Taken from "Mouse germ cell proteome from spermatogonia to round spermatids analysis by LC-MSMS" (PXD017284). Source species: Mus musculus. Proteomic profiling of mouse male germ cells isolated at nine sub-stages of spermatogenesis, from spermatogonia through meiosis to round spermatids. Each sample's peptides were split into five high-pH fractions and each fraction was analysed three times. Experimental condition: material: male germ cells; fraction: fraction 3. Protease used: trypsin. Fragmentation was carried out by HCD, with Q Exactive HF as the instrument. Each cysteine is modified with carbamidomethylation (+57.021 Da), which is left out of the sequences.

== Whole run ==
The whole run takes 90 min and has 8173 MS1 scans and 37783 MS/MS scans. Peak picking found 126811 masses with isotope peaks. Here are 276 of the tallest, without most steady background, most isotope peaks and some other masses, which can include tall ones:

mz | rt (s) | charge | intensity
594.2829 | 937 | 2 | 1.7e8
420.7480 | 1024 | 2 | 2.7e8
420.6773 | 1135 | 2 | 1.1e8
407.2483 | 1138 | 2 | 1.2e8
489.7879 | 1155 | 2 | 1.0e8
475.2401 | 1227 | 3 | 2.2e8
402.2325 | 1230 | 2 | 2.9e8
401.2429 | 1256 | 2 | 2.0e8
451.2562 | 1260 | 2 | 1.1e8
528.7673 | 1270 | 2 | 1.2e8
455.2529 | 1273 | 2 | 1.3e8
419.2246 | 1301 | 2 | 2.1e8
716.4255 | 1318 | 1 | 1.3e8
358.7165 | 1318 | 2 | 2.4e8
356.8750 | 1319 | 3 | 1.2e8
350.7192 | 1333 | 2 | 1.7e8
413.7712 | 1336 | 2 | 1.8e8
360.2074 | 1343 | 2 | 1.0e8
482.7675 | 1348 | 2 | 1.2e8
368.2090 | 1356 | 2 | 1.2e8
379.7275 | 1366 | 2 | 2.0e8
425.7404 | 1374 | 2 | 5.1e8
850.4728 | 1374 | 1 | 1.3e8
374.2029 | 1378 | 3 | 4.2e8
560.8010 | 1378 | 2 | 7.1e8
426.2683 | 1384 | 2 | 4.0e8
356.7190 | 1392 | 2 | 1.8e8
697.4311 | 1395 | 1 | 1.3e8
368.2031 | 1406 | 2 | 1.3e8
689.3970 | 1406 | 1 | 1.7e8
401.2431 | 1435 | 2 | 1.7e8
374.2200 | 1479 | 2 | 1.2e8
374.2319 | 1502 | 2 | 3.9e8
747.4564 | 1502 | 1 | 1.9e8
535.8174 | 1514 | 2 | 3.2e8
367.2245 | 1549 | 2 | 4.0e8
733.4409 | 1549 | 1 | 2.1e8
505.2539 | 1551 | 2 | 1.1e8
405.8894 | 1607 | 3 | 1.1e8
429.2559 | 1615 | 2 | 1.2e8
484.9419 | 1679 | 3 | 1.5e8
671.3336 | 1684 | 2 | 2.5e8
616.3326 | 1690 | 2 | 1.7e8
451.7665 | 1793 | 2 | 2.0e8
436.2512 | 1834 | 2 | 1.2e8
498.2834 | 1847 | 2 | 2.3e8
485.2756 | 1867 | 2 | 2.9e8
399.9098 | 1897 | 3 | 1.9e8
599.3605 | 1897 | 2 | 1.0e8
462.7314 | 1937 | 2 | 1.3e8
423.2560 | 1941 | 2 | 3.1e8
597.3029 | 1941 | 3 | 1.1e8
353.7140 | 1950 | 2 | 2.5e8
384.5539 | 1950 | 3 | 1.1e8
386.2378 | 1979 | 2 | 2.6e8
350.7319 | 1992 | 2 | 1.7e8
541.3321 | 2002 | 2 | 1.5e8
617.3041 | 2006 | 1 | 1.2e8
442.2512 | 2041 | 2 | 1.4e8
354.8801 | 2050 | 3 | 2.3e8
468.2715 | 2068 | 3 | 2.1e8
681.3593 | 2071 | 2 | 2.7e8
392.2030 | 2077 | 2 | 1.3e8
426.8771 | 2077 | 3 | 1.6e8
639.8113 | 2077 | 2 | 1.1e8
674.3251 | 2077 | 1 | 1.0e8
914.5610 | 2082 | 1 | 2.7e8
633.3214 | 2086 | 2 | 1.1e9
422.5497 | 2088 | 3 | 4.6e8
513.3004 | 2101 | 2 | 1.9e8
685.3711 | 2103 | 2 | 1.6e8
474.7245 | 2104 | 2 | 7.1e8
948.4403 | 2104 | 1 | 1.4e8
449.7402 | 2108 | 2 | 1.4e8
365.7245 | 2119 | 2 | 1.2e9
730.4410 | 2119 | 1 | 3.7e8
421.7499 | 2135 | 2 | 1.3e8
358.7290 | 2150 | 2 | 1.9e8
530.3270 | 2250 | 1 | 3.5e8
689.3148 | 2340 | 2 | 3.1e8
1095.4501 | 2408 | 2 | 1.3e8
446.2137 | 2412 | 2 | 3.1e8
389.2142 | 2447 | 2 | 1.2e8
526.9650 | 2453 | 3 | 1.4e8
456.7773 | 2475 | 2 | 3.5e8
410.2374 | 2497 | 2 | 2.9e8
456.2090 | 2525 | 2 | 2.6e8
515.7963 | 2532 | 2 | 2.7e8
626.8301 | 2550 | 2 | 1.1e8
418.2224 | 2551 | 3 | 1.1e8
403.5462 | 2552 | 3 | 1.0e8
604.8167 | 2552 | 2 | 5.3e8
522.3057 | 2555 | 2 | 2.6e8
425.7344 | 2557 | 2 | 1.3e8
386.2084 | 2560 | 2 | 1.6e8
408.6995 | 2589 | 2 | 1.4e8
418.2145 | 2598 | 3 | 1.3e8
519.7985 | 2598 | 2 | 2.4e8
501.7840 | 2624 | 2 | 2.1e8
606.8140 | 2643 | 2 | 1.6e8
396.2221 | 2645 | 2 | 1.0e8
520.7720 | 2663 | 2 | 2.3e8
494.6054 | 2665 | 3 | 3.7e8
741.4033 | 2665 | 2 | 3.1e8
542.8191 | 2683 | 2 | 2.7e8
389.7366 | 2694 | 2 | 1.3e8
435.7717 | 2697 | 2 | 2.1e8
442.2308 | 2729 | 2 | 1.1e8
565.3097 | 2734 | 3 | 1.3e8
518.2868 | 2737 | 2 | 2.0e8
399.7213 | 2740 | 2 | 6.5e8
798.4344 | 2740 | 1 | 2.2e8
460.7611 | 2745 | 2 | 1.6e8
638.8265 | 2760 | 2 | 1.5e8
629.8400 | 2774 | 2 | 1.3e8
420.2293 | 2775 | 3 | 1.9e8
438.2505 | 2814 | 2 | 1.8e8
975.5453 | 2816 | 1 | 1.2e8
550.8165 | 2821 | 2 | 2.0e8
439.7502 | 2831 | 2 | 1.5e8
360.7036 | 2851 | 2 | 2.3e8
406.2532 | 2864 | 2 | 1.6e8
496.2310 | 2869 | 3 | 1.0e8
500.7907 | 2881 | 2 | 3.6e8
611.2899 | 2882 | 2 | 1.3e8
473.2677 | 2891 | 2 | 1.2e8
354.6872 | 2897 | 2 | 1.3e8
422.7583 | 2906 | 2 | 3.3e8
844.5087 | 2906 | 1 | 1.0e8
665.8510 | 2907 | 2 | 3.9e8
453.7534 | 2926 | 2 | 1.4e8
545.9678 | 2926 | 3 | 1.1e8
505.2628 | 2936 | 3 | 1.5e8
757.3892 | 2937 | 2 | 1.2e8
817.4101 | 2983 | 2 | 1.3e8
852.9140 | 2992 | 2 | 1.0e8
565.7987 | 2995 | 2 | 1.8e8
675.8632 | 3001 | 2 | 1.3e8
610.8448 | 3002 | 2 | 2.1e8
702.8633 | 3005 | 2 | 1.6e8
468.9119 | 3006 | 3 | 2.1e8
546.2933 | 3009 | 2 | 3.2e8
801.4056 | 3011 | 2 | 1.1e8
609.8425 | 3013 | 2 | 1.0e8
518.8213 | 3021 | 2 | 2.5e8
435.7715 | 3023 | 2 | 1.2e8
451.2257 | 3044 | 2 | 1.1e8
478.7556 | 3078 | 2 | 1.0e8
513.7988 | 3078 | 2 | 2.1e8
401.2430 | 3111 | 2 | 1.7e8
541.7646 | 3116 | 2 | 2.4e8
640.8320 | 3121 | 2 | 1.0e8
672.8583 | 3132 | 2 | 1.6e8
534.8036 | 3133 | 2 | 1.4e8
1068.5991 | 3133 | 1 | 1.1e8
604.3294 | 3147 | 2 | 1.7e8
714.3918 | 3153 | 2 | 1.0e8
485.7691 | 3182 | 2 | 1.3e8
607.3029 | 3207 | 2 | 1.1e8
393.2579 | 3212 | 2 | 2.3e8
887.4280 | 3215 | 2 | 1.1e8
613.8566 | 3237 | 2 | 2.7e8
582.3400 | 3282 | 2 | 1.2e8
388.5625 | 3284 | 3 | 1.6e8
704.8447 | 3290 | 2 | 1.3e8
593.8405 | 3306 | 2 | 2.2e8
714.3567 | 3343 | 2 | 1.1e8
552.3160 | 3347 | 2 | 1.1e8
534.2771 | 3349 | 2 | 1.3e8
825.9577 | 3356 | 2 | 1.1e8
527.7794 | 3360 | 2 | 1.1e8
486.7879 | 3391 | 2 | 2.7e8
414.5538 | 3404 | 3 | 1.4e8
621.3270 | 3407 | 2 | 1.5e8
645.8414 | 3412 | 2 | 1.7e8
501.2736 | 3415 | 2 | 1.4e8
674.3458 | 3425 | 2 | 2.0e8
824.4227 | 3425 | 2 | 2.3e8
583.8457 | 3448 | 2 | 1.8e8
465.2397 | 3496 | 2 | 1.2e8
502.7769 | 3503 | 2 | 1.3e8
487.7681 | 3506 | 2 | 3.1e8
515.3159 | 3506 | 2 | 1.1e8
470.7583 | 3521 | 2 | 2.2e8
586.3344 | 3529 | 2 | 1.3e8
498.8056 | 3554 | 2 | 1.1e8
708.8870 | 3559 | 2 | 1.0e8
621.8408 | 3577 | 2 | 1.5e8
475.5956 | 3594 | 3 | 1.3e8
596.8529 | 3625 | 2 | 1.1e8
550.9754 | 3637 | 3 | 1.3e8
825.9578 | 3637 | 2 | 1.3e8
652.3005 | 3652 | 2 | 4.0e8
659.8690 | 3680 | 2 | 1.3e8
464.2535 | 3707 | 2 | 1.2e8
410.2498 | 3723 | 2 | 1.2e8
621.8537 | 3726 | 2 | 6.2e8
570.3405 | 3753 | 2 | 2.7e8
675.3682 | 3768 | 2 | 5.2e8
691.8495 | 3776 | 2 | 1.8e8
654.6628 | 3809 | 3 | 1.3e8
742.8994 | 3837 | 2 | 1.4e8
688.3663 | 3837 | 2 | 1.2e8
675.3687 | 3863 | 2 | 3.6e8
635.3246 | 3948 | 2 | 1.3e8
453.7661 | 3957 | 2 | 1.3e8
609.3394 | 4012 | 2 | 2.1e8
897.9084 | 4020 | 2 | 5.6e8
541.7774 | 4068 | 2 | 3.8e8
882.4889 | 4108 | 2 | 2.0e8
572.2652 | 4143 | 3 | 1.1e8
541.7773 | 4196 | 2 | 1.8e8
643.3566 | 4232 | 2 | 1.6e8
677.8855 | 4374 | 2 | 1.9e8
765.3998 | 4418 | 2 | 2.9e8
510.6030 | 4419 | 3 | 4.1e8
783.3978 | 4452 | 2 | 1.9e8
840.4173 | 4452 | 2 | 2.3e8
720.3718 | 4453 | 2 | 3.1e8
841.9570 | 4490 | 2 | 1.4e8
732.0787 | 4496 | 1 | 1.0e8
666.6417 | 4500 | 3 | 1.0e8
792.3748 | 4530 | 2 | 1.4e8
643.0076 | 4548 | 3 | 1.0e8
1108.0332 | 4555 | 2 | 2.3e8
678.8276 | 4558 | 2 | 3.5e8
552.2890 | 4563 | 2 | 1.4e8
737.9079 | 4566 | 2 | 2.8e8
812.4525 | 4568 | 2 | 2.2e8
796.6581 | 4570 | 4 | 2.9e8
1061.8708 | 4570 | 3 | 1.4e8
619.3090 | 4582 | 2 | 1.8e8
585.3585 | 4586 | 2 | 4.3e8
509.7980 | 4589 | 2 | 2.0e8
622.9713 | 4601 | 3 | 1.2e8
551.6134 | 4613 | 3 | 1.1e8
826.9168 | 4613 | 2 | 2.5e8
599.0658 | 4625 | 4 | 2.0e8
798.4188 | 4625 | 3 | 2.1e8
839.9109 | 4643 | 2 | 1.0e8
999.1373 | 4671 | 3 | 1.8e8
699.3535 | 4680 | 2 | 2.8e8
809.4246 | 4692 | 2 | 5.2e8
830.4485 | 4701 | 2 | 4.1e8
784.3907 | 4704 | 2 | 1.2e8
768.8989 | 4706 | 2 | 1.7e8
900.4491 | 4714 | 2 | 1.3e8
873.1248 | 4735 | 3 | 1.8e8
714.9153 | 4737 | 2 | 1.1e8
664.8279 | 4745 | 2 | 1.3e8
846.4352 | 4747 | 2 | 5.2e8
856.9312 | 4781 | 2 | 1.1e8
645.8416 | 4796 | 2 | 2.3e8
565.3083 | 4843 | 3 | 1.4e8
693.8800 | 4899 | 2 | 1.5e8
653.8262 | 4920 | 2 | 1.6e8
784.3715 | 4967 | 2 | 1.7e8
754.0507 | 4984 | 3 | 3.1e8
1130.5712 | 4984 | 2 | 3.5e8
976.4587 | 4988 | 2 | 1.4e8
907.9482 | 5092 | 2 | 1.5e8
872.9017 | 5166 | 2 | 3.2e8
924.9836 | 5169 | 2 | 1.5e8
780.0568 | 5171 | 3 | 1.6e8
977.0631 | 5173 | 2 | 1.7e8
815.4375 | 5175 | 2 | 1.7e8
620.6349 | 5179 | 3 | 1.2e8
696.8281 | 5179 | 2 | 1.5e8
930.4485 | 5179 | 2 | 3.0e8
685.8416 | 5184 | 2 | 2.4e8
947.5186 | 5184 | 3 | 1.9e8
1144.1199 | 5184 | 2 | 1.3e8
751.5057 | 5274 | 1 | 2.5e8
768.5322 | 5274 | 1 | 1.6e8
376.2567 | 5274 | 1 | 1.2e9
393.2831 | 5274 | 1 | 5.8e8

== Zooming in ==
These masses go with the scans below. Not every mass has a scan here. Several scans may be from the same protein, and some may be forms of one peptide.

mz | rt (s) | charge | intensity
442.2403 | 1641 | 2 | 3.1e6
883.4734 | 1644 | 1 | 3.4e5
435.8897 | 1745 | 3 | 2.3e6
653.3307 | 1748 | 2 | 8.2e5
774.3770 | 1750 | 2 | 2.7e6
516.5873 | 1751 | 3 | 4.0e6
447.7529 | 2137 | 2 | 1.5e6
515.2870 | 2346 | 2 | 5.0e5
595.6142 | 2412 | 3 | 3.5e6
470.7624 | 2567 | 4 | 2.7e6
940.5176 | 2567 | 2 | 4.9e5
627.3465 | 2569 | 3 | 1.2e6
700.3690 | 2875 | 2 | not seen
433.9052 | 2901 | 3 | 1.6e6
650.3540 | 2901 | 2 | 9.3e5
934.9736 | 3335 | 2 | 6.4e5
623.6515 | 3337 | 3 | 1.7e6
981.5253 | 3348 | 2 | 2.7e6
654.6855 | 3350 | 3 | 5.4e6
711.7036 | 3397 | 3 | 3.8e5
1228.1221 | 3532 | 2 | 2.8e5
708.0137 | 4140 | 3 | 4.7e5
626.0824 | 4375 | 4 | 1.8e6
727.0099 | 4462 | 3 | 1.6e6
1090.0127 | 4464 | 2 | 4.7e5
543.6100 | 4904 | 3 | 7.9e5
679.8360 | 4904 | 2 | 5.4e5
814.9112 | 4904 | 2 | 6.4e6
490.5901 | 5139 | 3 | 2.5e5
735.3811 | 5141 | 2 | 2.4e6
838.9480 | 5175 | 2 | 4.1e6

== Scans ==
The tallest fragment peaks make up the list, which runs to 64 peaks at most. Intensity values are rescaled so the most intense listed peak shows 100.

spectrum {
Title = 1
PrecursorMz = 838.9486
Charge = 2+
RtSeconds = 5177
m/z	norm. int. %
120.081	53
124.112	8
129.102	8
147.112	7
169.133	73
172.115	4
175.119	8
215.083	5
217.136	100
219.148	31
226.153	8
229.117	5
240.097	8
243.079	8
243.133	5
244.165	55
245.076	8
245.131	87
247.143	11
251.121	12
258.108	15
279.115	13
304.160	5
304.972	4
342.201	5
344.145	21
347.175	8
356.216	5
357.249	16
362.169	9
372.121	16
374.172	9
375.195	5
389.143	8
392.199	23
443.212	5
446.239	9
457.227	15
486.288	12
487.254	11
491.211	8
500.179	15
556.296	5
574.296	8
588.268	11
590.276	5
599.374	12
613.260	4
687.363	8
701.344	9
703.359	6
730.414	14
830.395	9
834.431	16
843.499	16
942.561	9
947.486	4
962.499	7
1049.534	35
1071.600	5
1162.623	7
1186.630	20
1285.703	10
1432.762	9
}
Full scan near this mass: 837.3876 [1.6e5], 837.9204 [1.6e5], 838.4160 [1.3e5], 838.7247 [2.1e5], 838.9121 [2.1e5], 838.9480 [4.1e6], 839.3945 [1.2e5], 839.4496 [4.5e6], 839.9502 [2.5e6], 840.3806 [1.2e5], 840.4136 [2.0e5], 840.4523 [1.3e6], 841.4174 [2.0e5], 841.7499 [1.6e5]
Potential peptides:
1. IMFVDEVLMIELPK (99%)
Protein: E3 ubiquitin-protein ligase UHRF1 (Uhrf1, Q8VDF2)
Peak identities: a(2) = 217.136; b(2) = 245.131; y(2) = 244.165; Imm-F = 120.081; internal-FV-CO = 219.148; b(3) = 392.199; internal-VDE = 344.145; y(10) = 1186.630; y(7) = 843.499; y(3) = 357.249; internal-DEVL = 457.227; y(6) = 730.414; internal-MF = 279.115; y(5) = 599.374; internal-MF-CO = 251.121; y(4) = 486.288; internal-LMIE = 487.254; internal-FV = 247.143; y(11) = 1285.703; internal-FVD = 362.169; internal-MIE = 374.172; y(12) = 1432.762; y(8) = 942.561; internal-DE = 245.076; y(1)-H2O = 129.102; y(2)-H2O = 226.153; internal-FVDE = 491.211; y(1) = 147.112; internal-EVL = 342.201; y(9) = 1071.600; internal-EV = 229.117; internal-IE = 243.133; internal-IEL = 356.216; internal-VDEV = 443.212; b(8) = 947.486

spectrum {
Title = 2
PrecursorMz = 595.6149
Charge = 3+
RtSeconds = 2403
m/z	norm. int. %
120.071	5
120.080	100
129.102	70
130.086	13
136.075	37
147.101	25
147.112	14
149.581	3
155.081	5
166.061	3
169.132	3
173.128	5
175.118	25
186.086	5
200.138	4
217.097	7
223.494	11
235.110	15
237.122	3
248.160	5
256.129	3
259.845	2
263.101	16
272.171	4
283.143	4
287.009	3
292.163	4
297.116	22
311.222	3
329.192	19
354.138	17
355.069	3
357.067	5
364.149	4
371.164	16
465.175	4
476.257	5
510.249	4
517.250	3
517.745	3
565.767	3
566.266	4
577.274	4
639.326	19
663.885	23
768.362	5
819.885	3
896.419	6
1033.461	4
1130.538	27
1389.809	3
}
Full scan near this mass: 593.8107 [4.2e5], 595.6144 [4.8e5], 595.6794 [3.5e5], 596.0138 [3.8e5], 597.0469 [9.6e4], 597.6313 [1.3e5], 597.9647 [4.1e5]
Potential peptides:
1. FDTYKPHQEYFPGR (99%)
Protein: BCLAF1 and THRAP3 family member 3 (Bclaf3, A2AG58)
Peak identities: Imm-F = 120.080; Imm-Y = 136.075; y(9) = 1130.538; y(1) = 175.118; y(3) = 329.192; y(5) = 639.326; b(2) = 263.101; a(2) = 235.110; y(7) = 896.419; y(6) = 768.362; y(4) = 476.257; internal-PG = 155.081; internal-YK = 292.163; b(3) = 364.149; y(9) 2+ 13C = 566.266; y(8) = 1033.461; y(8) 2+ = 517.250; y(9) 2+ = 565.767

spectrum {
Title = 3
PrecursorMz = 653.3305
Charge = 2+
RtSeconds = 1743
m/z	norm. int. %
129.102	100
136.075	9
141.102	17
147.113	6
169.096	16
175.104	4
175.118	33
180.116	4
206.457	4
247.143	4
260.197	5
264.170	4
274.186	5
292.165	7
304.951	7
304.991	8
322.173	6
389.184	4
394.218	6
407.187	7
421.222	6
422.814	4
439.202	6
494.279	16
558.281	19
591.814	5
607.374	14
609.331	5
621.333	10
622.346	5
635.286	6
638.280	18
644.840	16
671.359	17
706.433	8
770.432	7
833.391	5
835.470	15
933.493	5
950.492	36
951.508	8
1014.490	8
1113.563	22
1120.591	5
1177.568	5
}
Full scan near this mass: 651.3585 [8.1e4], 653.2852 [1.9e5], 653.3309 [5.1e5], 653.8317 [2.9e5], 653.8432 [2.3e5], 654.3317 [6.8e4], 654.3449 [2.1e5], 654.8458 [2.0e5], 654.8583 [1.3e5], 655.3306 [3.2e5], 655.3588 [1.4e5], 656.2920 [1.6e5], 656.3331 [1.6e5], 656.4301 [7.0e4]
Potential peptides:
1. KYDEVLHM[+15.9949]VR (99%)
Protein: Coatomer subunit alpha (Copa, Q8CIE6)
Peak identities: y(1) = 175.118; y(9)-CH4SO = 1113.563; y(4) = 558.281; y(5) = 671.359; y(4)-CH4SO = 494.279; y(7)-CH4SO = 835.470; parent-CH4SO 2+ = 621.333; Imm-Y = 136.075; y(6)-CH4SO = 706.433; y(8) = 1014.490; y(6) = 770.432; b(3) = 407.187; b(2) = 292.165; y(3) = 421.222; y(2) = 274.186; y(9) = 1177.568; a(2) = 264.170; b(3)-H2O = 389.184

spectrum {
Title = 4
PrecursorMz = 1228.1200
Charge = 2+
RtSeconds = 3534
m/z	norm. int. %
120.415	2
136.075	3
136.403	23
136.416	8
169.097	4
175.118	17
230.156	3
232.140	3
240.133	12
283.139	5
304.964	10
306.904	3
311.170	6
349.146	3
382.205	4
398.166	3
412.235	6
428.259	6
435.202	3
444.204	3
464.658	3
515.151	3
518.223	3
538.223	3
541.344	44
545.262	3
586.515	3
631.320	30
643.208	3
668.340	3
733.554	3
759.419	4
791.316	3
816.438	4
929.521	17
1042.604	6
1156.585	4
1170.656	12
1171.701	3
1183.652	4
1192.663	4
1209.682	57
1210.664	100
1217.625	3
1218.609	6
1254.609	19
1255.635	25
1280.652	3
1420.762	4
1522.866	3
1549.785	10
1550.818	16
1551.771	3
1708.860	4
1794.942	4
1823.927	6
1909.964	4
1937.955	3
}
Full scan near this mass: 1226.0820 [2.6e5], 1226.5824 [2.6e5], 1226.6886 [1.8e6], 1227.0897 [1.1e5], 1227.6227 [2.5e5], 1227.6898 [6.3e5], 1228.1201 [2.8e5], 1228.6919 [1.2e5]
Potential peptides:
1. AAPAAYDASDTHLQILGKPVMER at M+1 (99%)
Protein: Guanidinoacetate N-methyltransferase (Gamt, O35969)
Peak identities: y(5) = 631.320; y(1) = 175.118; y(8) = 929.521; y(10) = 1170.656; b(3) = 240.133; b(4) = 311.170; y(9) = 1042.604; parent-H2O 2+ = 1218.609; b(18) = 1823.927; y(21) 2+ = 1156.585; b(5) = 382.205; y(16) = 1794.942; y(17) = 1909.964; y(7) = 816.438; y(6) = 759.419; internal-PAAYD = 518.223; Imm-Y = 136.075; b(6) = 545.262; y(3) = 435.202

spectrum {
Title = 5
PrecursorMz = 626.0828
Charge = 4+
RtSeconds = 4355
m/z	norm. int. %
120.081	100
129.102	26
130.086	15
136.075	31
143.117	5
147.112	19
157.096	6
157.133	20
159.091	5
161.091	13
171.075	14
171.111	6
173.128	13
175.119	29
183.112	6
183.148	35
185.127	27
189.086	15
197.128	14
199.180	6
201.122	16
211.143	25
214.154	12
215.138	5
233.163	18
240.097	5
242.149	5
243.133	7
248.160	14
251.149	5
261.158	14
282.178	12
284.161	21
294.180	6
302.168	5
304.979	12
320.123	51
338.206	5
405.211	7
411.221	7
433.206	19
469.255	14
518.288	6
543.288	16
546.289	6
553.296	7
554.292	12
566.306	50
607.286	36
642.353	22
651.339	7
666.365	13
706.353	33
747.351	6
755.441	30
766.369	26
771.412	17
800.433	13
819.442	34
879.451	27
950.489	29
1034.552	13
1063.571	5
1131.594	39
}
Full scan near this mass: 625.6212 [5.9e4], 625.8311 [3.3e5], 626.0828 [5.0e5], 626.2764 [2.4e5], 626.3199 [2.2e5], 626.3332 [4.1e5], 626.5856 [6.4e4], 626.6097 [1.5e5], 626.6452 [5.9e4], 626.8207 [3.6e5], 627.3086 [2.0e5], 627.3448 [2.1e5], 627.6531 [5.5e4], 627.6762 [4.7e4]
Potential peptides:
1. QILESLSTSPLAEPPHFVEHIR at M+1 (90%)
Protein: Protein N-terminal asparagine amidohydrolase (Ntan1, Q64311)
Peak identities: Imm-F = 120.081; y(9) 2+ = 566.306; y(9) = 1131.594; y(1) = 175.119; internal-LST-H2O = 284.161; b(7) = 771.412; y(7) 2+ = 469.255; y(8) = 1034.552; y(6) = 800.433; internal-PLA = 282.178; a(2) = 214.154; b(5)-NH3 = 554.292; internal-PLAE = 411.221; b(5)-H2O = 553.296; internal-PHFVEH = 747.351; b(3)-NH3 = 338.206; internal-LST = 302.168; b(2) = 242.149

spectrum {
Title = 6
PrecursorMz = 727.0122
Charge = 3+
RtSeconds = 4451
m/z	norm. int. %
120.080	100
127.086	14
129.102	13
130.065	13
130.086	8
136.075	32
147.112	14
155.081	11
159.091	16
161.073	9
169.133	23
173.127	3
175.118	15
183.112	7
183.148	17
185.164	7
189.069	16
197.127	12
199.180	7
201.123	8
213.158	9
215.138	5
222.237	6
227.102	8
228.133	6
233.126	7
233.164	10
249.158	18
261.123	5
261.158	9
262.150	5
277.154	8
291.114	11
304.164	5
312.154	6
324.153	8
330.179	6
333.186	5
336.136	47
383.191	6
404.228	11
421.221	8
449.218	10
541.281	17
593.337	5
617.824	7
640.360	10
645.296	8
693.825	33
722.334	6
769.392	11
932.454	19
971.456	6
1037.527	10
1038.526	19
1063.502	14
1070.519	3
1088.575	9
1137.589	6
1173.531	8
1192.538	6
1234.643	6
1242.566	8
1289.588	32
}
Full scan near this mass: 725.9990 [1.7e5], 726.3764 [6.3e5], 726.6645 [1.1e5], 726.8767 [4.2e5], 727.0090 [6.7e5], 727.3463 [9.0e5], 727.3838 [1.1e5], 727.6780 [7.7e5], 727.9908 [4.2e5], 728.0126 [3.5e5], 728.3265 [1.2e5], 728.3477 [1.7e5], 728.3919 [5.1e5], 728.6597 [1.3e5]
Potential peptides:
1. GMFLISSGPPEMYEVHAASR (99%)
Protein: Rho guanine nucleotide exchange factor 2 (Arhgef2, Q60875)
Peak identities: Imm-F = 120.080; b(3) = 336.136; y(12) 2+ = 693.825; y(11) = 1289.588; Imm-Y = 136.075; y(8) = 932.454; y(5) = 541.281; b(2) = 189.069; y(1) = 175.118; internal-GP-CO = 127.086; y(9) = 1063.502; y(4) = 404.228; internal-GP = 155.081; y(7) = 769.392; b(4) = 449.218; internal-FL-CO = 233.164; internal-FL = 261.158; a(2) = 161.073; y(11) 2+ = 645.296; internal-PPE = 324.153; internal-PE = 227.102; internal-IS = 201.123; internal-IS-H2O = 183.112; y(10) = 1192.538; y(13) 2+ = 722.334; y(2) = 262.150; y(3) = 333.186; internal-IS-CO = 173.127

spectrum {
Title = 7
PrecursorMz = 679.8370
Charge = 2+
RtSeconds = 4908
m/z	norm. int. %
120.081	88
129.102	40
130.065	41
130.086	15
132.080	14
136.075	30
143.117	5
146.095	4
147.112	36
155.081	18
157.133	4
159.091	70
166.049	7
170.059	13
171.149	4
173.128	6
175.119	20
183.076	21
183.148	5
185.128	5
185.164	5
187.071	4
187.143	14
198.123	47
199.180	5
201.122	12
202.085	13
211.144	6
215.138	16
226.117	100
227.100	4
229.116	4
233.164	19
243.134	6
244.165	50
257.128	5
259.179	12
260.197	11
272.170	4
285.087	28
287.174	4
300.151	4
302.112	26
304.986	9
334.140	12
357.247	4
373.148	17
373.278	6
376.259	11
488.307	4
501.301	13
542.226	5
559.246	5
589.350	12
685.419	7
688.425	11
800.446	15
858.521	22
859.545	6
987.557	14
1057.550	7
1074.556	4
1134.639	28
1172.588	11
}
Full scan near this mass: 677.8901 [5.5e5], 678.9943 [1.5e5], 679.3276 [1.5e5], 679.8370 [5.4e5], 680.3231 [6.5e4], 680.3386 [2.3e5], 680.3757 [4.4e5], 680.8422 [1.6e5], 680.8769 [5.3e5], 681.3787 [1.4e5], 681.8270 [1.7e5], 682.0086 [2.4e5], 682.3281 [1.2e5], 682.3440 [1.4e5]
Potential peptides:
1. WDAWN[+0.9840]ALGSLPK (99%)
Protein: Enoyl-CoA delta isomerase 2 (Eci2, Q9WUR2)
Peak identities: Imm-W = 159.091; y(2) = 244.165; y(1)-H2O = 129.102; y(1) = 147.112; b(2) = 302.112; b(3) = 373.148; y(1)-NH3 = 130.086; y(8) = 800.446; y(5) = 501.301; y(11) = 1172.588; y(7) = 685.419; y(10) = 1057.550; y(3) = 357.247; internal-N[+0.9840]AL = 300.151

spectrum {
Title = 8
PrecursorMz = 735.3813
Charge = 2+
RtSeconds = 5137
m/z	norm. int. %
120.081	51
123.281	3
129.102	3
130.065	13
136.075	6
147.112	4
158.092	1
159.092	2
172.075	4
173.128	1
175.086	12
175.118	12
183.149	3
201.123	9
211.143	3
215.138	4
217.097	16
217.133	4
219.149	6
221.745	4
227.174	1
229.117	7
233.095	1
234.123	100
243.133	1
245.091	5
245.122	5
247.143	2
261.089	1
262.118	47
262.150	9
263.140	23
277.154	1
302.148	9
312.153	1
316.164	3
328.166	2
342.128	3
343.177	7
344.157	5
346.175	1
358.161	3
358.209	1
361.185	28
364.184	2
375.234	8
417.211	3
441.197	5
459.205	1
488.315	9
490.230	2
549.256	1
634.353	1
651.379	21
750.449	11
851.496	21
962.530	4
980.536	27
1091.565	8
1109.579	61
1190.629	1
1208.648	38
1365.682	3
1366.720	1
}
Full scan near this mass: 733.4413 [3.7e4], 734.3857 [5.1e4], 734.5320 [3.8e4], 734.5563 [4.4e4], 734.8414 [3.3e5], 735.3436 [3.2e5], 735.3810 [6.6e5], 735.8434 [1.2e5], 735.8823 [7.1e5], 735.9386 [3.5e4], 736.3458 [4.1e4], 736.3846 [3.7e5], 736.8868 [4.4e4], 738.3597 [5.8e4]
Potential peptides:
1. NFVEETVYLLSR (99%)
Protein: Vacuolar protein sorting-associated protein 41 homolog (Vps41, Q5KU39)
Peak identities: a(2) = 234.123; y(9) = 1109.579; Imm-F = 120.081; b(2) = 262.118; y(10) = 1208.648; b(3) = 361.185; y(8) = 980.536; internal-VY = 263.140; y(5) = 651.379; y(7) = 851.496; y(1) = 175.118; y(6) = 750.449; y(2) = 262.150; y(4) = 488.315; internal-TV = 201.123; y(3) = 375.234; y(9)-H2O = 1091.565; internal-VE = 229.117; b(3)-H2O = 343.177; internal-FV-CO = 219.149; Imm-Y = 136.075; b(3)-NH3 = 344.157; y(2)-NH3 = 245.122; b(2)-NH3 = 245.091; y(8)-H2O = 962.530; internal-VEE = 358.161; b(4) = 490.230; internal-TVY = 364.184; internal-FV = 247.143; internal-VEET = 459.205; y(1)-NH3 = 158.092; internal-YL = 277.154; internal-TVY-H2O = 346.175; internal-LL = 227.174; internal-TV-CO = 173.128; y(3)-NH3 = 358.209; y(5)-NH3 = 634.353

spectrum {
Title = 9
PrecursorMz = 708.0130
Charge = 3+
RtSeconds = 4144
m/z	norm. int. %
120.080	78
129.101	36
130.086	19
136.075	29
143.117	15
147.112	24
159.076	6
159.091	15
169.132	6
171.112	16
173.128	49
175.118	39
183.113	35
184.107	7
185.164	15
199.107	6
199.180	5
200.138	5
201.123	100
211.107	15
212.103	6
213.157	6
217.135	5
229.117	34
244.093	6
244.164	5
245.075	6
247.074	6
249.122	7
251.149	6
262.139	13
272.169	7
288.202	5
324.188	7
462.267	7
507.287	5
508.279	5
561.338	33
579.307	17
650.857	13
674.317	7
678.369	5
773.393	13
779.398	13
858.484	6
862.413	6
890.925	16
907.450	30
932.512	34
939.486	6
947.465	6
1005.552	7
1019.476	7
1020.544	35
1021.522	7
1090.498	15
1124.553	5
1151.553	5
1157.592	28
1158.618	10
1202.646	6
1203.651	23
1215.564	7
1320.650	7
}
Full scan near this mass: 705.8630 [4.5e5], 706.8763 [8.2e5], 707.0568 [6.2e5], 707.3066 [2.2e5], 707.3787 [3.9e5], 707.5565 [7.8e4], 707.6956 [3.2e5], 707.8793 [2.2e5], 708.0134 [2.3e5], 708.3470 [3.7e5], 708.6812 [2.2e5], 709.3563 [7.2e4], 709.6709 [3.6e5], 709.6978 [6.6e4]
Potential peptides:
1. EVLGSGMQYHLQTNEFLR (99%)
Protein: Interferon-related developmental regulator 1 (Ifrd1, P19182)
Peak identities: a(2) = 201.123; Imm-F = 120.080; y(1) = 175.118; y(8) = 1020.544; b(2) = 229.117; y(7) = 907.450; Imm-Y = 136.075; y(9) = 1157.592; y(9) 2+ = 579.307; y(15) 2+ = 890.925; internal-LG = 171.112; internal-LG-CO = 143.117; internal-VL-CO = 185.164; b(2)-H2O = 211.107; y(6) = 779.398; b(11) = 1215.564; b(3)-H2O = 324.188; b(7) = 674.317; y(10) = 1320.650; y(16) 2+ = 947.465; y(14) 2+ = 862.413; internal-NE = 244.093; internal-VL = 213.157; internal-HL = 251.149; y(5) = 678.369; y(2) = 288.202

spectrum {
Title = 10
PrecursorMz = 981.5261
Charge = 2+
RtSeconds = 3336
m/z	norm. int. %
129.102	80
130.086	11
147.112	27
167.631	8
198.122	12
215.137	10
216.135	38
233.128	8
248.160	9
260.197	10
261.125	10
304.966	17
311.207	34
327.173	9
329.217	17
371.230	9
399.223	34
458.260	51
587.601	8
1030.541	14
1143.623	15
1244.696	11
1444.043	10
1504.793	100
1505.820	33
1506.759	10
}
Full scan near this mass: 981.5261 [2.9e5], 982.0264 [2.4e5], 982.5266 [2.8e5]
Potential peptides:
1. SKLEPYTLSEQQANLIK (99%)
Protein: E3 ubiquitin-protein ligase UHRF1 (Uhrf1, Q8VDF2)
Peak identities: y(13) = 1504.793; y(1)-H2O = 129.102; b(4) = 458.260; b(2) = 216.135; b(3)-H2O = 311.207; y(1) = 147.112; b(3) = 329.217; y(10) = 1143.623; y(9) = 1030.541; b(2)-H2O = 198.122; y(11) = 1244.696; y(1)-NH3 = 130.086; internal-TL = 215.137; y(2) = 260.197; internal-KLE = 371.230

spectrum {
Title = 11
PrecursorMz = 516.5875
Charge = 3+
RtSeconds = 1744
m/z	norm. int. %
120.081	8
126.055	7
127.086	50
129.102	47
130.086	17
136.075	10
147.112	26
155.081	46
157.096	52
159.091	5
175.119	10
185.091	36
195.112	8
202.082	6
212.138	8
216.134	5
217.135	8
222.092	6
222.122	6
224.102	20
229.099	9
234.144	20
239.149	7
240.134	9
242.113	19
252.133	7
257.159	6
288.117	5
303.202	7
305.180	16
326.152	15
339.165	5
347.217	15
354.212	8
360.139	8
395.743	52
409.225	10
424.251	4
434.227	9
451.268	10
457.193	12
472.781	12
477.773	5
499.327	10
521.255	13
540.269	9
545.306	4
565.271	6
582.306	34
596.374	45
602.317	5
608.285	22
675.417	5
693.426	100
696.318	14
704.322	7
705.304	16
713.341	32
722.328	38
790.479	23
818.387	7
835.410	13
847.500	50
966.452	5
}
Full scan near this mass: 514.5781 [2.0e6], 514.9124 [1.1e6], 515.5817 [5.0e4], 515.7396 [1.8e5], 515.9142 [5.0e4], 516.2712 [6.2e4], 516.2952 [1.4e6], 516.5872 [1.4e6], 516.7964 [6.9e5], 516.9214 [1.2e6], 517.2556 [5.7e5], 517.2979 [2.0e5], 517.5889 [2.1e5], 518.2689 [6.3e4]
Potential peptides:
1. KQPPMMLNSSEASK (99%)
Protein: Kinesin-like protein KIF11 (Kif11, Q6P9P6)
Peak identities: y(1)-H2O = 129.102; y(7) = 722.328; b(5) = 582.306; b(6) = 713.341; y(1) = 147.112; y(6) = 608.285; y(2) = 234.144; y(1)-NH3 = 130.086; y(3) = 305.180; y(7)-NH3 = 705.304; internal-PPM = 326.152; b(6)-NH3 = 696.318; y(5) = 521.255; y(8) = 835.410; internal-PPMM = 457.193; b(4) = 451.268; y(4) = 434.227; b(2)-NH3 = 240.134; b(3) = 354.212; internal-PMM = 360.139; b(2)-H2O 2+ = 120.081; b(2)-H2O = 239.149; y(8)-NH3 = 818.387; y(7)-H2O = 704.322; b(2) = 257.159; y(9) = 966.452; internal-SEA = 288.117; y(2)-H2O = 216.134

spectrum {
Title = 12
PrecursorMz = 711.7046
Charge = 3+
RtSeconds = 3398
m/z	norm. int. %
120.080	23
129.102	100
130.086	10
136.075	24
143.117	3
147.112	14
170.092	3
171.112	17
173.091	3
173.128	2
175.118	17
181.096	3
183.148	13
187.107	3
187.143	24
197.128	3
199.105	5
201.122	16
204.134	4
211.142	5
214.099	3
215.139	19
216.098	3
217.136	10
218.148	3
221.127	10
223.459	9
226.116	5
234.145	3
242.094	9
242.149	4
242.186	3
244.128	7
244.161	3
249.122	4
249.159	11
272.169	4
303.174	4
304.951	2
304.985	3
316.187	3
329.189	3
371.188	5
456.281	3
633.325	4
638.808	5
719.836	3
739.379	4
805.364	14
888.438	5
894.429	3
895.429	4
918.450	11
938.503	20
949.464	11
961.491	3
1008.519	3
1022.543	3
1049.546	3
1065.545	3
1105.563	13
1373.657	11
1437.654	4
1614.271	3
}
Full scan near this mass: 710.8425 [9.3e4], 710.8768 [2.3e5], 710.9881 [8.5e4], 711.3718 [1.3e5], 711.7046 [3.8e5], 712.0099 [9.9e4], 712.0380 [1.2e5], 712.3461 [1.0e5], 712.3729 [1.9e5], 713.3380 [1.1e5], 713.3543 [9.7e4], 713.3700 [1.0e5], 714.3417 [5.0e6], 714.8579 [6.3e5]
Potential peptides: not identified

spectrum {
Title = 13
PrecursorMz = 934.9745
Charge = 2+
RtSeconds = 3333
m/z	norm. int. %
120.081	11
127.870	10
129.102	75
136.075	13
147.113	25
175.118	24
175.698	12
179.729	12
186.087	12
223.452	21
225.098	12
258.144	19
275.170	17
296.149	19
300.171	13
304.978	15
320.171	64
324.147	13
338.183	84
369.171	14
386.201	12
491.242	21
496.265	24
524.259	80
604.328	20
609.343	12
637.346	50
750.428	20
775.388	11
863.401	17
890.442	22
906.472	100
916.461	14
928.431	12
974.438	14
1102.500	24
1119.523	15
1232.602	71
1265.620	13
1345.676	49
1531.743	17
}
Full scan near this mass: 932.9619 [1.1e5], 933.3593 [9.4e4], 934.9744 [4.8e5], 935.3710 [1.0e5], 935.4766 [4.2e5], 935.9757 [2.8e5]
Potential peptides:
1. ISHWLLQQGSDLSEQK (99%)
Protein: Homeobox-containing protein 1 (Hmbox1, Q8BJA3)
Peak identities: b(3) = 338.183; b(4) = 524.259; y(1)-H2O = 129.102; y(11) = 1232.602; b(3)-H2O = 320.171; b(5) = 637.346; y(12) = 1345.676; y(1) = 147.113; y(10)-NH3 = 1102.500; a(4) = 496.265; y(4) = 491.242; b(6) = 750.428; y(5) = 604.328; y(2)-NH3 = 258.144; y(2) = 275.170; y(8) = 863.401; y(10) = 1119.523; y(9)-NH3 = 974.438; b(11) = 1265.620; internal-WL = 300.171; y(3)-H2O = 386.201; internal-SH = 225.098; internal-QG = 186.087

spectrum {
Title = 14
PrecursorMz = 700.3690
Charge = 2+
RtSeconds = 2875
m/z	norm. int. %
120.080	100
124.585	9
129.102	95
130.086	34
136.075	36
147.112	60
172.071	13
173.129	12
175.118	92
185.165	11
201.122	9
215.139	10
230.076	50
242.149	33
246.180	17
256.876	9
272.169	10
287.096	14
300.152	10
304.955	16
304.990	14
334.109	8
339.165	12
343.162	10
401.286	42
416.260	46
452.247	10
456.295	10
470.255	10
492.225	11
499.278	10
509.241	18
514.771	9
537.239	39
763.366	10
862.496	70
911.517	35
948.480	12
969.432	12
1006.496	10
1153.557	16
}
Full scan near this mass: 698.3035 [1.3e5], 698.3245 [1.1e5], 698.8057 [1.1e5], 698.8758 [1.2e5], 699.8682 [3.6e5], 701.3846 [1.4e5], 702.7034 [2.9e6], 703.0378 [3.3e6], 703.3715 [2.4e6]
Potential peptides:
1. NGDLHPSATLFVK at M+1 (99%)
Protein: 1-phosphatidylinositol 4,5-bisphosphate phosphodiesterase delta-1 (Plcd1, Q8R3B1)
Peak identities: Imm-F = 120.080; y(1)-H2O = 129.102; y(8) = 862.496; y(1) = 147.112; b(5) = 537.239; y(1)-NH3 = 130.086; a(5) = 509.241; y(2) = 246.180; b(11) = 1153.557; b(3) = 287.096; b(2) = 172.071; internal-PSATL = 470.255; b(10) = 1006.496

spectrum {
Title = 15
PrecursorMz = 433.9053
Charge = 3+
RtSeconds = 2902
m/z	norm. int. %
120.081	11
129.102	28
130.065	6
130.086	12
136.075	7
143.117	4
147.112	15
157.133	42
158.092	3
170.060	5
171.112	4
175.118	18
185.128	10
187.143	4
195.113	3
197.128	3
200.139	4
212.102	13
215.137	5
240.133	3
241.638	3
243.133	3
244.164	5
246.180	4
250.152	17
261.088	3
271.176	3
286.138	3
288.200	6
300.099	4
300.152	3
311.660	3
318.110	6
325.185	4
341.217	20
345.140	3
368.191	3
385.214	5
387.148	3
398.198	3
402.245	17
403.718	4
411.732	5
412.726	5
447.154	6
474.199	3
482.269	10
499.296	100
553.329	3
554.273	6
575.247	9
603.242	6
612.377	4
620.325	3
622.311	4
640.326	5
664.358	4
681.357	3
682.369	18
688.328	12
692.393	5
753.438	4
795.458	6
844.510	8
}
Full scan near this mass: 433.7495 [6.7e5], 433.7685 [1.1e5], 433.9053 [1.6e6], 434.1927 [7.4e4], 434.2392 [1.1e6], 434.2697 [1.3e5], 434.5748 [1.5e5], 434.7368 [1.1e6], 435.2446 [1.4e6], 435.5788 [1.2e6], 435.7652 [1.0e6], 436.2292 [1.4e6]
Potential peptides:
1. IKEGMEIPNLR (99%)
Protein: Vacuolar protein sorting-associated protein 41 homolog (Vps41, Q5KU39)
Peak identities: y(4) = 499.296; y(1) = 175.118; y(4) 2+ = 250.152; y(3) = 402.245; b(6) = 688.328; y(4)-NH3 = 482.269; internal-EGM = 318.110; internal-EGME = 447.154; y(2) = 288.200; y(3)-NH3 = 385.214; internal-EGM-H2O = 300.099; internal-IPN = 325.185; y(5) = 612.377; y(2)-NH3 = 271.176; y(1)-NH3 = 158.092; y(4)-NH3 2+ = 241.638

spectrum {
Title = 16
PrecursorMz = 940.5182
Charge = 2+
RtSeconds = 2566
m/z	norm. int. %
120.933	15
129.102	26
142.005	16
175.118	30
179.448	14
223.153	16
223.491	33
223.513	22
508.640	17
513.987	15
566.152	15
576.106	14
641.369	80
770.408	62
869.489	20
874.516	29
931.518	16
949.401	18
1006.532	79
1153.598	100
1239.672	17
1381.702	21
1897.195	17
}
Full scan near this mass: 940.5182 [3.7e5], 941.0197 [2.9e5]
Potential peptides:
1. KKIEEVFHVEPQLQR (99%)
Protein: E3 ubiquitin-protein ligase UHRF1 (Uhrf1, Q8VDF2)
Peak identities: y(9) = 1153.598; y(5) = 641.369; y(8) = 1006.532; y(6) = 770.408; y(1) = 175.118; b(7) = 874.516; y(11) = 1381.702; y(7) = 869.489; b(10) = 1239.672; parent-H2O 2+ = 931.518

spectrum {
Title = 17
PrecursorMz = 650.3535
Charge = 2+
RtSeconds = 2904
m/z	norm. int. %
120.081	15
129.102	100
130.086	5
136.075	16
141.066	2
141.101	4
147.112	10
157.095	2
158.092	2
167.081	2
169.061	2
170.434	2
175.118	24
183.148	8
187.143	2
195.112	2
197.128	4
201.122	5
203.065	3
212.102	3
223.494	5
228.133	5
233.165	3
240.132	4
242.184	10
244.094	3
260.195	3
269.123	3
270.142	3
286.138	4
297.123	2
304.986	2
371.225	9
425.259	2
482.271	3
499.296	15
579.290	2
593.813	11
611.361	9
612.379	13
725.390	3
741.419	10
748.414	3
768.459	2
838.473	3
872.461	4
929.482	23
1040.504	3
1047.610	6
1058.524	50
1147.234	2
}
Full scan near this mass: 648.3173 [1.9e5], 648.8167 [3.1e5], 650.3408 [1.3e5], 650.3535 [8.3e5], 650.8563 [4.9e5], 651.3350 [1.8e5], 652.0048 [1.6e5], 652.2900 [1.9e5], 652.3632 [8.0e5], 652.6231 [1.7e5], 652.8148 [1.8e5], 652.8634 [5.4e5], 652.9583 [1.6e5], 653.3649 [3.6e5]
Same neutral mass as scan 15, in a different charge state and at about the same time. Shared peaks include scan 15's y(1), y(4) and y(5).
Potential peptides:
1. IKEGMEIPNLR (99%)
Protein: Vacuolar protein sorting-associated protein 41 homolog (Vps41, Q5KU39)
Peak identities: y(9) = 1058.524; y(1) = 175.118; y(8) = 929.482; y(4) = 499.296; y(5) = 612.379; y(10) 2+ = 593.813; b(2) = 242.184; y(6) = 741.419; b(3) = 371.225; internal-NL = 228.133; y(7) = 872.461; y(9)-H2O = 1040.504; y(4)-NH3 = 482.271; internal-PN = 212.102; y(1)-NH3 = 158.092

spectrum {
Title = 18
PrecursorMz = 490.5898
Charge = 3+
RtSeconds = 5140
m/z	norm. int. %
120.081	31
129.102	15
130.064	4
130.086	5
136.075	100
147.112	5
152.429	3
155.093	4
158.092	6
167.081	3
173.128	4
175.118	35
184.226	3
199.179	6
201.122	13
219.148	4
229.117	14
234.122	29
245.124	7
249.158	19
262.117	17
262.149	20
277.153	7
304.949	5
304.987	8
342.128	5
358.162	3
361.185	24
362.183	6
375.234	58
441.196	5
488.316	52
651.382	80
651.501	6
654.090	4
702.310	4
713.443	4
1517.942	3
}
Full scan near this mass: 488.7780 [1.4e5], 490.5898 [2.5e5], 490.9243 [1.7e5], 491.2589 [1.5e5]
Same neutral mass as scan 8, at another charge and at about the same time. Shared peaks include that scan's b(2), b(3), y(1), y(2), y(3), y(4) and y(5).
Potential peptides:
1. NFVEETVYLLSR (99%)
Protein: Vacuolar protein sorting-associated protein 41 homolog (Vps41, Q5KU39)
Peak identities: Imm-Y = 136.075; y(5) = 651.382; y(3) = 375.234; y(4) = 488.316; y(1) = 175.118; Imm-F = 120.081; a(2) = 234.122; b(3) = 361.185; y(2) = 262.149; internal-YL-CO = 249.158; b(2) = 262.117; internal-VE = 229.117; internal-TV = 201.122; internal-YL = 277.153; y(2)-NH3 = 245.124; y(1)-NH3 = 158.092; internal-TV-CO = 173.128; b(6)-H2O = 702.310

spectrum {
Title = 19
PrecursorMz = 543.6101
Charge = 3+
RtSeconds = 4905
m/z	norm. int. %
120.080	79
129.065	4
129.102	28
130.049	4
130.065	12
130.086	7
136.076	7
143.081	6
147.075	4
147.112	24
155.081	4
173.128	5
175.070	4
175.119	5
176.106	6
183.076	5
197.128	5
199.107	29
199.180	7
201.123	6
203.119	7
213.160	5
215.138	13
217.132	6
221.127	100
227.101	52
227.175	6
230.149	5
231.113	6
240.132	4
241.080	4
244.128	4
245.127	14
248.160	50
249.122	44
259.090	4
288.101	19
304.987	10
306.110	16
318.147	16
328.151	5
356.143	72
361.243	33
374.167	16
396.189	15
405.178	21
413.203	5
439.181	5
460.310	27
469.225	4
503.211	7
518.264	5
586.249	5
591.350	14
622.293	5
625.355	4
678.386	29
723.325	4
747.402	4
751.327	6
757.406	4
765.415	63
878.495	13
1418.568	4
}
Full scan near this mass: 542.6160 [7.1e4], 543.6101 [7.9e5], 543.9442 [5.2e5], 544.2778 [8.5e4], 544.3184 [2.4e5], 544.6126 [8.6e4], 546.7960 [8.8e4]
Potential peptides:
1. TFFPEEISSMVLTK (99%)
Protein: Heat shock-related 70 kDa protein 2 (Hspa2, P17156)
Peak identities: a(2) = 221.127; Imm-F = 120.080; internal-PEE = 356.143; y(7) = 765.415; internal-PE = 227.101; y(2) = 248.160; b(2) = 249.122; y(3) = 361.243; internal-PE-CO = 199.107; y(6) = 678.386; y(1)-H2O = 129.102; y(4) = 460.310; y(1) = 147.112; internal-SSMV = 405.178; internal-SSM-H2O = 288.101; internal-FPE = 374.167; internal-SSM = 306.110; internal-SMV = 318.147; b(3) = 396.189; y(5) = 591.350; internal-FP = 245.127; internal-LT = 215.138; y(8) = 878.495; y(1)-NH3 = 130.086; internal-FPEE = 503.211; internal-IS = 201.123; internal-FP-CO = 217.132; b(6) = 751.327; b(2)-H2O = 231.113; y(2)-H2O = 230.149; internal-VL = 213.160; internal-LT-H2O = 197.128; internal-IS-CO = 173.128; internal-EE-H2O = 241.080; internal-SS-CO = 147.075; internal-SS = 175.070; internal-EE = 259.090; internal-PEEI = 469.225; y(7)-H2O = 747.402

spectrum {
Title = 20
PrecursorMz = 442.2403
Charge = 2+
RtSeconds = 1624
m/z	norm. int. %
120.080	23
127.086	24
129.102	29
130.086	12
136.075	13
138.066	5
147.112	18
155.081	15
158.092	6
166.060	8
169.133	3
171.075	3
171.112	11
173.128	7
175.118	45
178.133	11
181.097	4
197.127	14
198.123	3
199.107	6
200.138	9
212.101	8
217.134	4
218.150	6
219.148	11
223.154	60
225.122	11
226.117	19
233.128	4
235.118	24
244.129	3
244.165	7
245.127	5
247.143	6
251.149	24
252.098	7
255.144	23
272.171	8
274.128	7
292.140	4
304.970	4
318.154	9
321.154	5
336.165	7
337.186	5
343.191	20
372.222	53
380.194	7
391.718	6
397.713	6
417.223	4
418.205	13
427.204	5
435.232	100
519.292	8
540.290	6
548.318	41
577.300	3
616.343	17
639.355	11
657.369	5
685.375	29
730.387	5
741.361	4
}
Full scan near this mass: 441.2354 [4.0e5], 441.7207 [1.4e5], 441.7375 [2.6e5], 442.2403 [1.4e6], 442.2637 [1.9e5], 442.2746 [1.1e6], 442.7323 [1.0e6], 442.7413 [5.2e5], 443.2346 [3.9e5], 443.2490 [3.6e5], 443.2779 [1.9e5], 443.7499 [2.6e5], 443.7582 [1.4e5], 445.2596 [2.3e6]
Potential peptides:
1. TPHIPYR (98%)
Protein: Kinesin-like protein KIF11 (Kif11, Q6P9P6)
Peak identities: y(3) = 435.232; y(1) = 175.118; y(4) = 548.318; y(5) = 685.375; y(5) 2+ = 343.191; Imm-Y = 136.075; y(3)-NH3 = 418.205; a(2) = 171.112; b(3)-H2O = 318.154; b(3) = 336.165; y(6) 2+ = 391.718; y(1)-NH3 = 158.092; b(2) = 199.107; y(2)-NH3 = 321.154; y(3)-H2O = 417.223; b(2)-H2O = 181.097

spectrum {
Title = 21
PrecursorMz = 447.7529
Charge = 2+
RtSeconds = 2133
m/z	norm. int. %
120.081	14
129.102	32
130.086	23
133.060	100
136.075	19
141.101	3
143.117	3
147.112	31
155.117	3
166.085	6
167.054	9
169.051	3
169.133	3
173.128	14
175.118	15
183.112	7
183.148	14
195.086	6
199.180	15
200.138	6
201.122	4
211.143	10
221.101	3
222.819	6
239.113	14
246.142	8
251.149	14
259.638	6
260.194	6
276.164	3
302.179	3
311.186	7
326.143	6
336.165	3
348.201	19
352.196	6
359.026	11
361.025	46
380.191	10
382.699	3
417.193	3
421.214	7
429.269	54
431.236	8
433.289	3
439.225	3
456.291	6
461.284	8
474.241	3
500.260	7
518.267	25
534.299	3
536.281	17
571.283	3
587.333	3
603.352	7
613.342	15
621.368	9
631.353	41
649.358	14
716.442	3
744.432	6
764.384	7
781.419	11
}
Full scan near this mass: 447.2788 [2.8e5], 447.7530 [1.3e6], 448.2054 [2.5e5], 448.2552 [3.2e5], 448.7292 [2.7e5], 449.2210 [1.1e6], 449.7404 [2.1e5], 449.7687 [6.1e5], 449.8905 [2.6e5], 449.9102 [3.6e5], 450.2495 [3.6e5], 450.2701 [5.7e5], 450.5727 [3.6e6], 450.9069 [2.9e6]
Potential peptides:
1. LPLHTSIN (99%)
Protein: Kinesin-like protein KIF11 (Kif11, Q6P9P6)
Peak identities: y(1) = 133.060; b(6)-H2O = 631.353; internal-PLH = 348.201; internal-PLHTS = 536.281; a(2) = 183.148; b(6) = 649.358; y(7) = 781.419; b(2) = 211.143; a(6) = 621.368; y(2) = 246.142; b(4) = 461.284; y(7)-NH3 = 764.384; internal-HTS = 326.143; b(7)-H2O = 744.432; internal-LHT = 352.196; y(5) = 571.283; y(4)-NH3 = 417.193; a(4) = 433.289; internal-LHTS = 439.225; y(7)-NH3 2+ = 382.699

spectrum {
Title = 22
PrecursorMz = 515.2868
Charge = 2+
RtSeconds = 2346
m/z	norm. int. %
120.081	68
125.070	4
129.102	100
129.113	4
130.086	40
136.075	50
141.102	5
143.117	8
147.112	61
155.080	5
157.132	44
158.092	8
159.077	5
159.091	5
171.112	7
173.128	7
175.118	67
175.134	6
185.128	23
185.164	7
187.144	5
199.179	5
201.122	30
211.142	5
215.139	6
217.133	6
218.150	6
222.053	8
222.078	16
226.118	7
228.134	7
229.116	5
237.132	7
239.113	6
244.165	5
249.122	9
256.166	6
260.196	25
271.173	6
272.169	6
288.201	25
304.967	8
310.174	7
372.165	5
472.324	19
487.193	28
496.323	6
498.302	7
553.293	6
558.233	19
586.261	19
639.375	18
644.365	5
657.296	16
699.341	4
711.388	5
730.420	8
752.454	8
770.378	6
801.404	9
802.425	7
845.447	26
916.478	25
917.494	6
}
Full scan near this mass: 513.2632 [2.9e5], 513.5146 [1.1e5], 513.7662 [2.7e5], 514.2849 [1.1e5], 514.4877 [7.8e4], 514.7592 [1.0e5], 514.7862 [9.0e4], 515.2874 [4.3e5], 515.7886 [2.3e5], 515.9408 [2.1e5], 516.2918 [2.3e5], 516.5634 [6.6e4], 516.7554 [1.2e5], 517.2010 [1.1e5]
Potential peptides:
1. IADSFHVIK (99%)
Protein: Nuclear receptor coactivator 4 (Ncoa4, Q5U4H9)
Peak identities: y(1)-H2O = 129.102; Imm-F = 120.081; y(1) = 147.112; a(2) = 157.132; y(1)-NH3 = 130.086; internal-DSFH = 487.193; y(7) = 845.447; y(2) = 260.196; y(8) = 916.478; b(2) = 185.128; y(6) = 730.420; y(4) = 496.323; b(7) = 770.378; internal-SFH = 372.165

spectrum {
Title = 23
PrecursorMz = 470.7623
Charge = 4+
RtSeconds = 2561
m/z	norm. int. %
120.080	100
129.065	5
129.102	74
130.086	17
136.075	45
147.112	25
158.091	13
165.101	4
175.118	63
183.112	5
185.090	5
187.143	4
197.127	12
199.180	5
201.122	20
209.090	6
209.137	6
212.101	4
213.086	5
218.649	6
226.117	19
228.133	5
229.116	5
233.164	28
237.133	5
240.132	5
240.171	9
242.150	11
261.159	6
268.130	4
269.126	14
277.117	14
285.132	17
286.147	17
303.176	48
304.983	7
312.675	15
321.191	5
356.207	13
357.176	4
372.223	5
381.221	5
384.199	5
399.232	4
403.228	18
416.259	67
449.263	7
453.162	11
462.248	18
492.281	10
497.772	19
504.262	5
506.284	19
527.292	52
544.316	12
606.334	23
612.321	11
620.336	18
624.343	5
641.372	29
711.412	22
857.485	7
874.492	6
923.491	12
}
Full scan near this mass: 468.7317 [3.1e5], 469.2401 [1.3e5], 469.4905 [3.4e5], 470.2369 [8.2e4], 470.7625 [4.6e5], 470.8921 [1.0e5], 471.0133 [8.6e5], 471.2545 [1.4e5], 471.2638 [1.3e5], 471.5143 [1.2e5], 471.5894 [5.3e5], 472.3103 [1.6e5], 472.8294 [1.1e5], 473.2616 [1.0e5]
Potential peptides:
1. KKIEEVFHVEPQLQR (99%)
Protein: E3 ubiquitin-protein ligase UHRF1 (Uhrf1, Q8VDF2)
Peak identities: Imm-F = 120.080; b(2) 2+ = 129.102; y(3) = 416.259; y(1) = 175.118; y(4)-NH3 = 527.292; y(2) = 303.176; y(5) = 641.372; internal-EV-CO = 201.122; b(8)-NH3 2+ = 497.772; internal-PQ = 226.117; b(8) 2+ = 506.284; b(10) 2+ = 620.336; y(2)-NH3 = 286.147; internal-FH = 285.132; y(5)-NH3 2+ = 312.675; y(1)-NH3 = 158.091; y(4) = 544.316; internal-QL = 242.150; b(2)-NH3 = 240.171; b(7)-NH3 = 857.485; internal-HV-CO = 209.137; b(7) = 874.492; y(5)-NH3 = 624.343; internal-EV = 229.116; internal-HV = 237.133; y(12) 3+ = 504.262; y(5) 2+ = 321.191; internal-VFH = 384.199; y(3)-NH3 = 399.232

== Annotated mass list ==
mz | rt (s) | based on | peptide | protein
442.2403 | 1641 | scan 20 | TPHIPYR | Kif11
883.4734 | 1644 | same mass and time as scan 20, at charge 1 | TPHIPYR | Kif11
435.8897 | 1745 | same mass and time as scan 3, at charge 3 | KYDEVLHM[+15.9949]VR | Copa
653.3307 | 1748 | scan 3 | KYDEVLHM[+15.9949]VR | Copa
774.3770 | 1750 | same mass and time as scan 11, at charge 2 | KQPPMMLNSSEASK | Kif11
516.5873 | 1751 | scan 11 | KQPPMMLNSSEASK | Kif11
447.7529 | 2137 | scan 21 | LPLHTSIN | Kif11
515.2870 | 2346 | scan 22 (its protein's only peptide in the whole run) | IADSFHVIK | Ncoa4 (rests on one peptide)
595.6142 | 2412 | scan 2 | FDTYKPHQEYFPGR | Bclaf3
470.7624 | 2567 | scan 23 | KKIEEVFHVEPQLQR | Uhrf1
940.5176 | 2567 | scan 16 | KKIEEVFHVEPQLQR | Uhrf1
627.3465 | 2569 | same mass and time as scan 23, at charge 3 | KKIEEVFHVEPQLQR | Uhrf1
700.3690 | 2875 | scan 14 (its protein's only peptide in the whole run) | NGDLHPSATLFVK at M+1 | Plcd1 (rests on one peptide)
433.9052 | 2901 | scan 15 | IKEGMEIPNLR | Vps41
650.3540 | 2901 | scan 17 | IKEGMEIPNLR | Vps41
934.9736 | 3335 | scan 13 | ISHWLLQQGSDLSEQK | Hmbox1
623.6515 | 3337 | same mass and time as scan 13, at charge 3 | ISHWLLQQGSDLSEQK | Hmbox1
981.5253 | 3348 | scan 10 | SKLEPYTLSEQQANLIK | Uhrf1
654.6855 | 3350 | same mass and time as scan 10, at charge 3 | SKLEPYTLSEQQANLIK | Uhrf1
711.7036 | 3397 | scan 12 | unknown | -
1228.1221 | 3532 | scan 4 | AAPAAYDASDTHLQILGKPVMER at M+1 | Gamt
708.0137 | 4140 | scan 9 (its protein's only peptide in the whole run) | EVLGSGMQYHLQTNEFLR | Ifrd1 (rests on one peptide)
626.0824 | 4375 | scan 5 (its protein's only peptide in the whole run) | QILESLSTSPLAEPPHFVEHIR at M+1 | Ntan1 (rests on one peptide)
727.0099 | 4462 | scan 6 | GMFLISSGPPEMYEVHAASR | Arhgef2
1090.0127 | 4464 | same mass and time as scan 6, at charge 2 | GMFLISSGPPEMYEVHAASR | Arhgef2
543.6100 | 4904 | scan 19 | TFFPEEISSMVLTK | Hspa2
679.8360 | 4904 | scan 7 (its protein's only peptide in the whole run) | WDAWN[+0.9840]ALGSLPK | Eci2 (rests on one peptide)
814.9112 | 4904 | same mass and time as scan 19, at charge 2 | TFFPEEISSMVLTK | Hspa2
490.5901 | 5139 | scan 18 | NFVEETVYLLSR | Vps41
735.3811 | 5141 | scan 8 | NFVEETVYLLSR | Vps41
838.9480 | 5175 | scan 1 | IMFVDEVLMIELPK | Uhrf1

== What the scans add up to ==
- Scans 1, 10, 16 and 23: 3 peptides of E3 ubiquitin-protein ligase UHRF1 (Uhrf1, Q8VDF2). These scans cover residues 30-44, 268-281 and 663-679 of its 782 residues.
- Scans 8, 15, 17 and 18: 2 peptides of Vacuolar protein sorting-associated protein 41 homolog (Vps41, Q5KU39). These scans cover residues 650-661 and 729-739 of its 853 residues.
- Scans 11, 20 and 21: 3 peptides of Kinesin-like protein KIF11 (Kif11, Q6P9P6). These scans cover residues 305-311, 953-966 and 1044-1051 of its 1052 residues.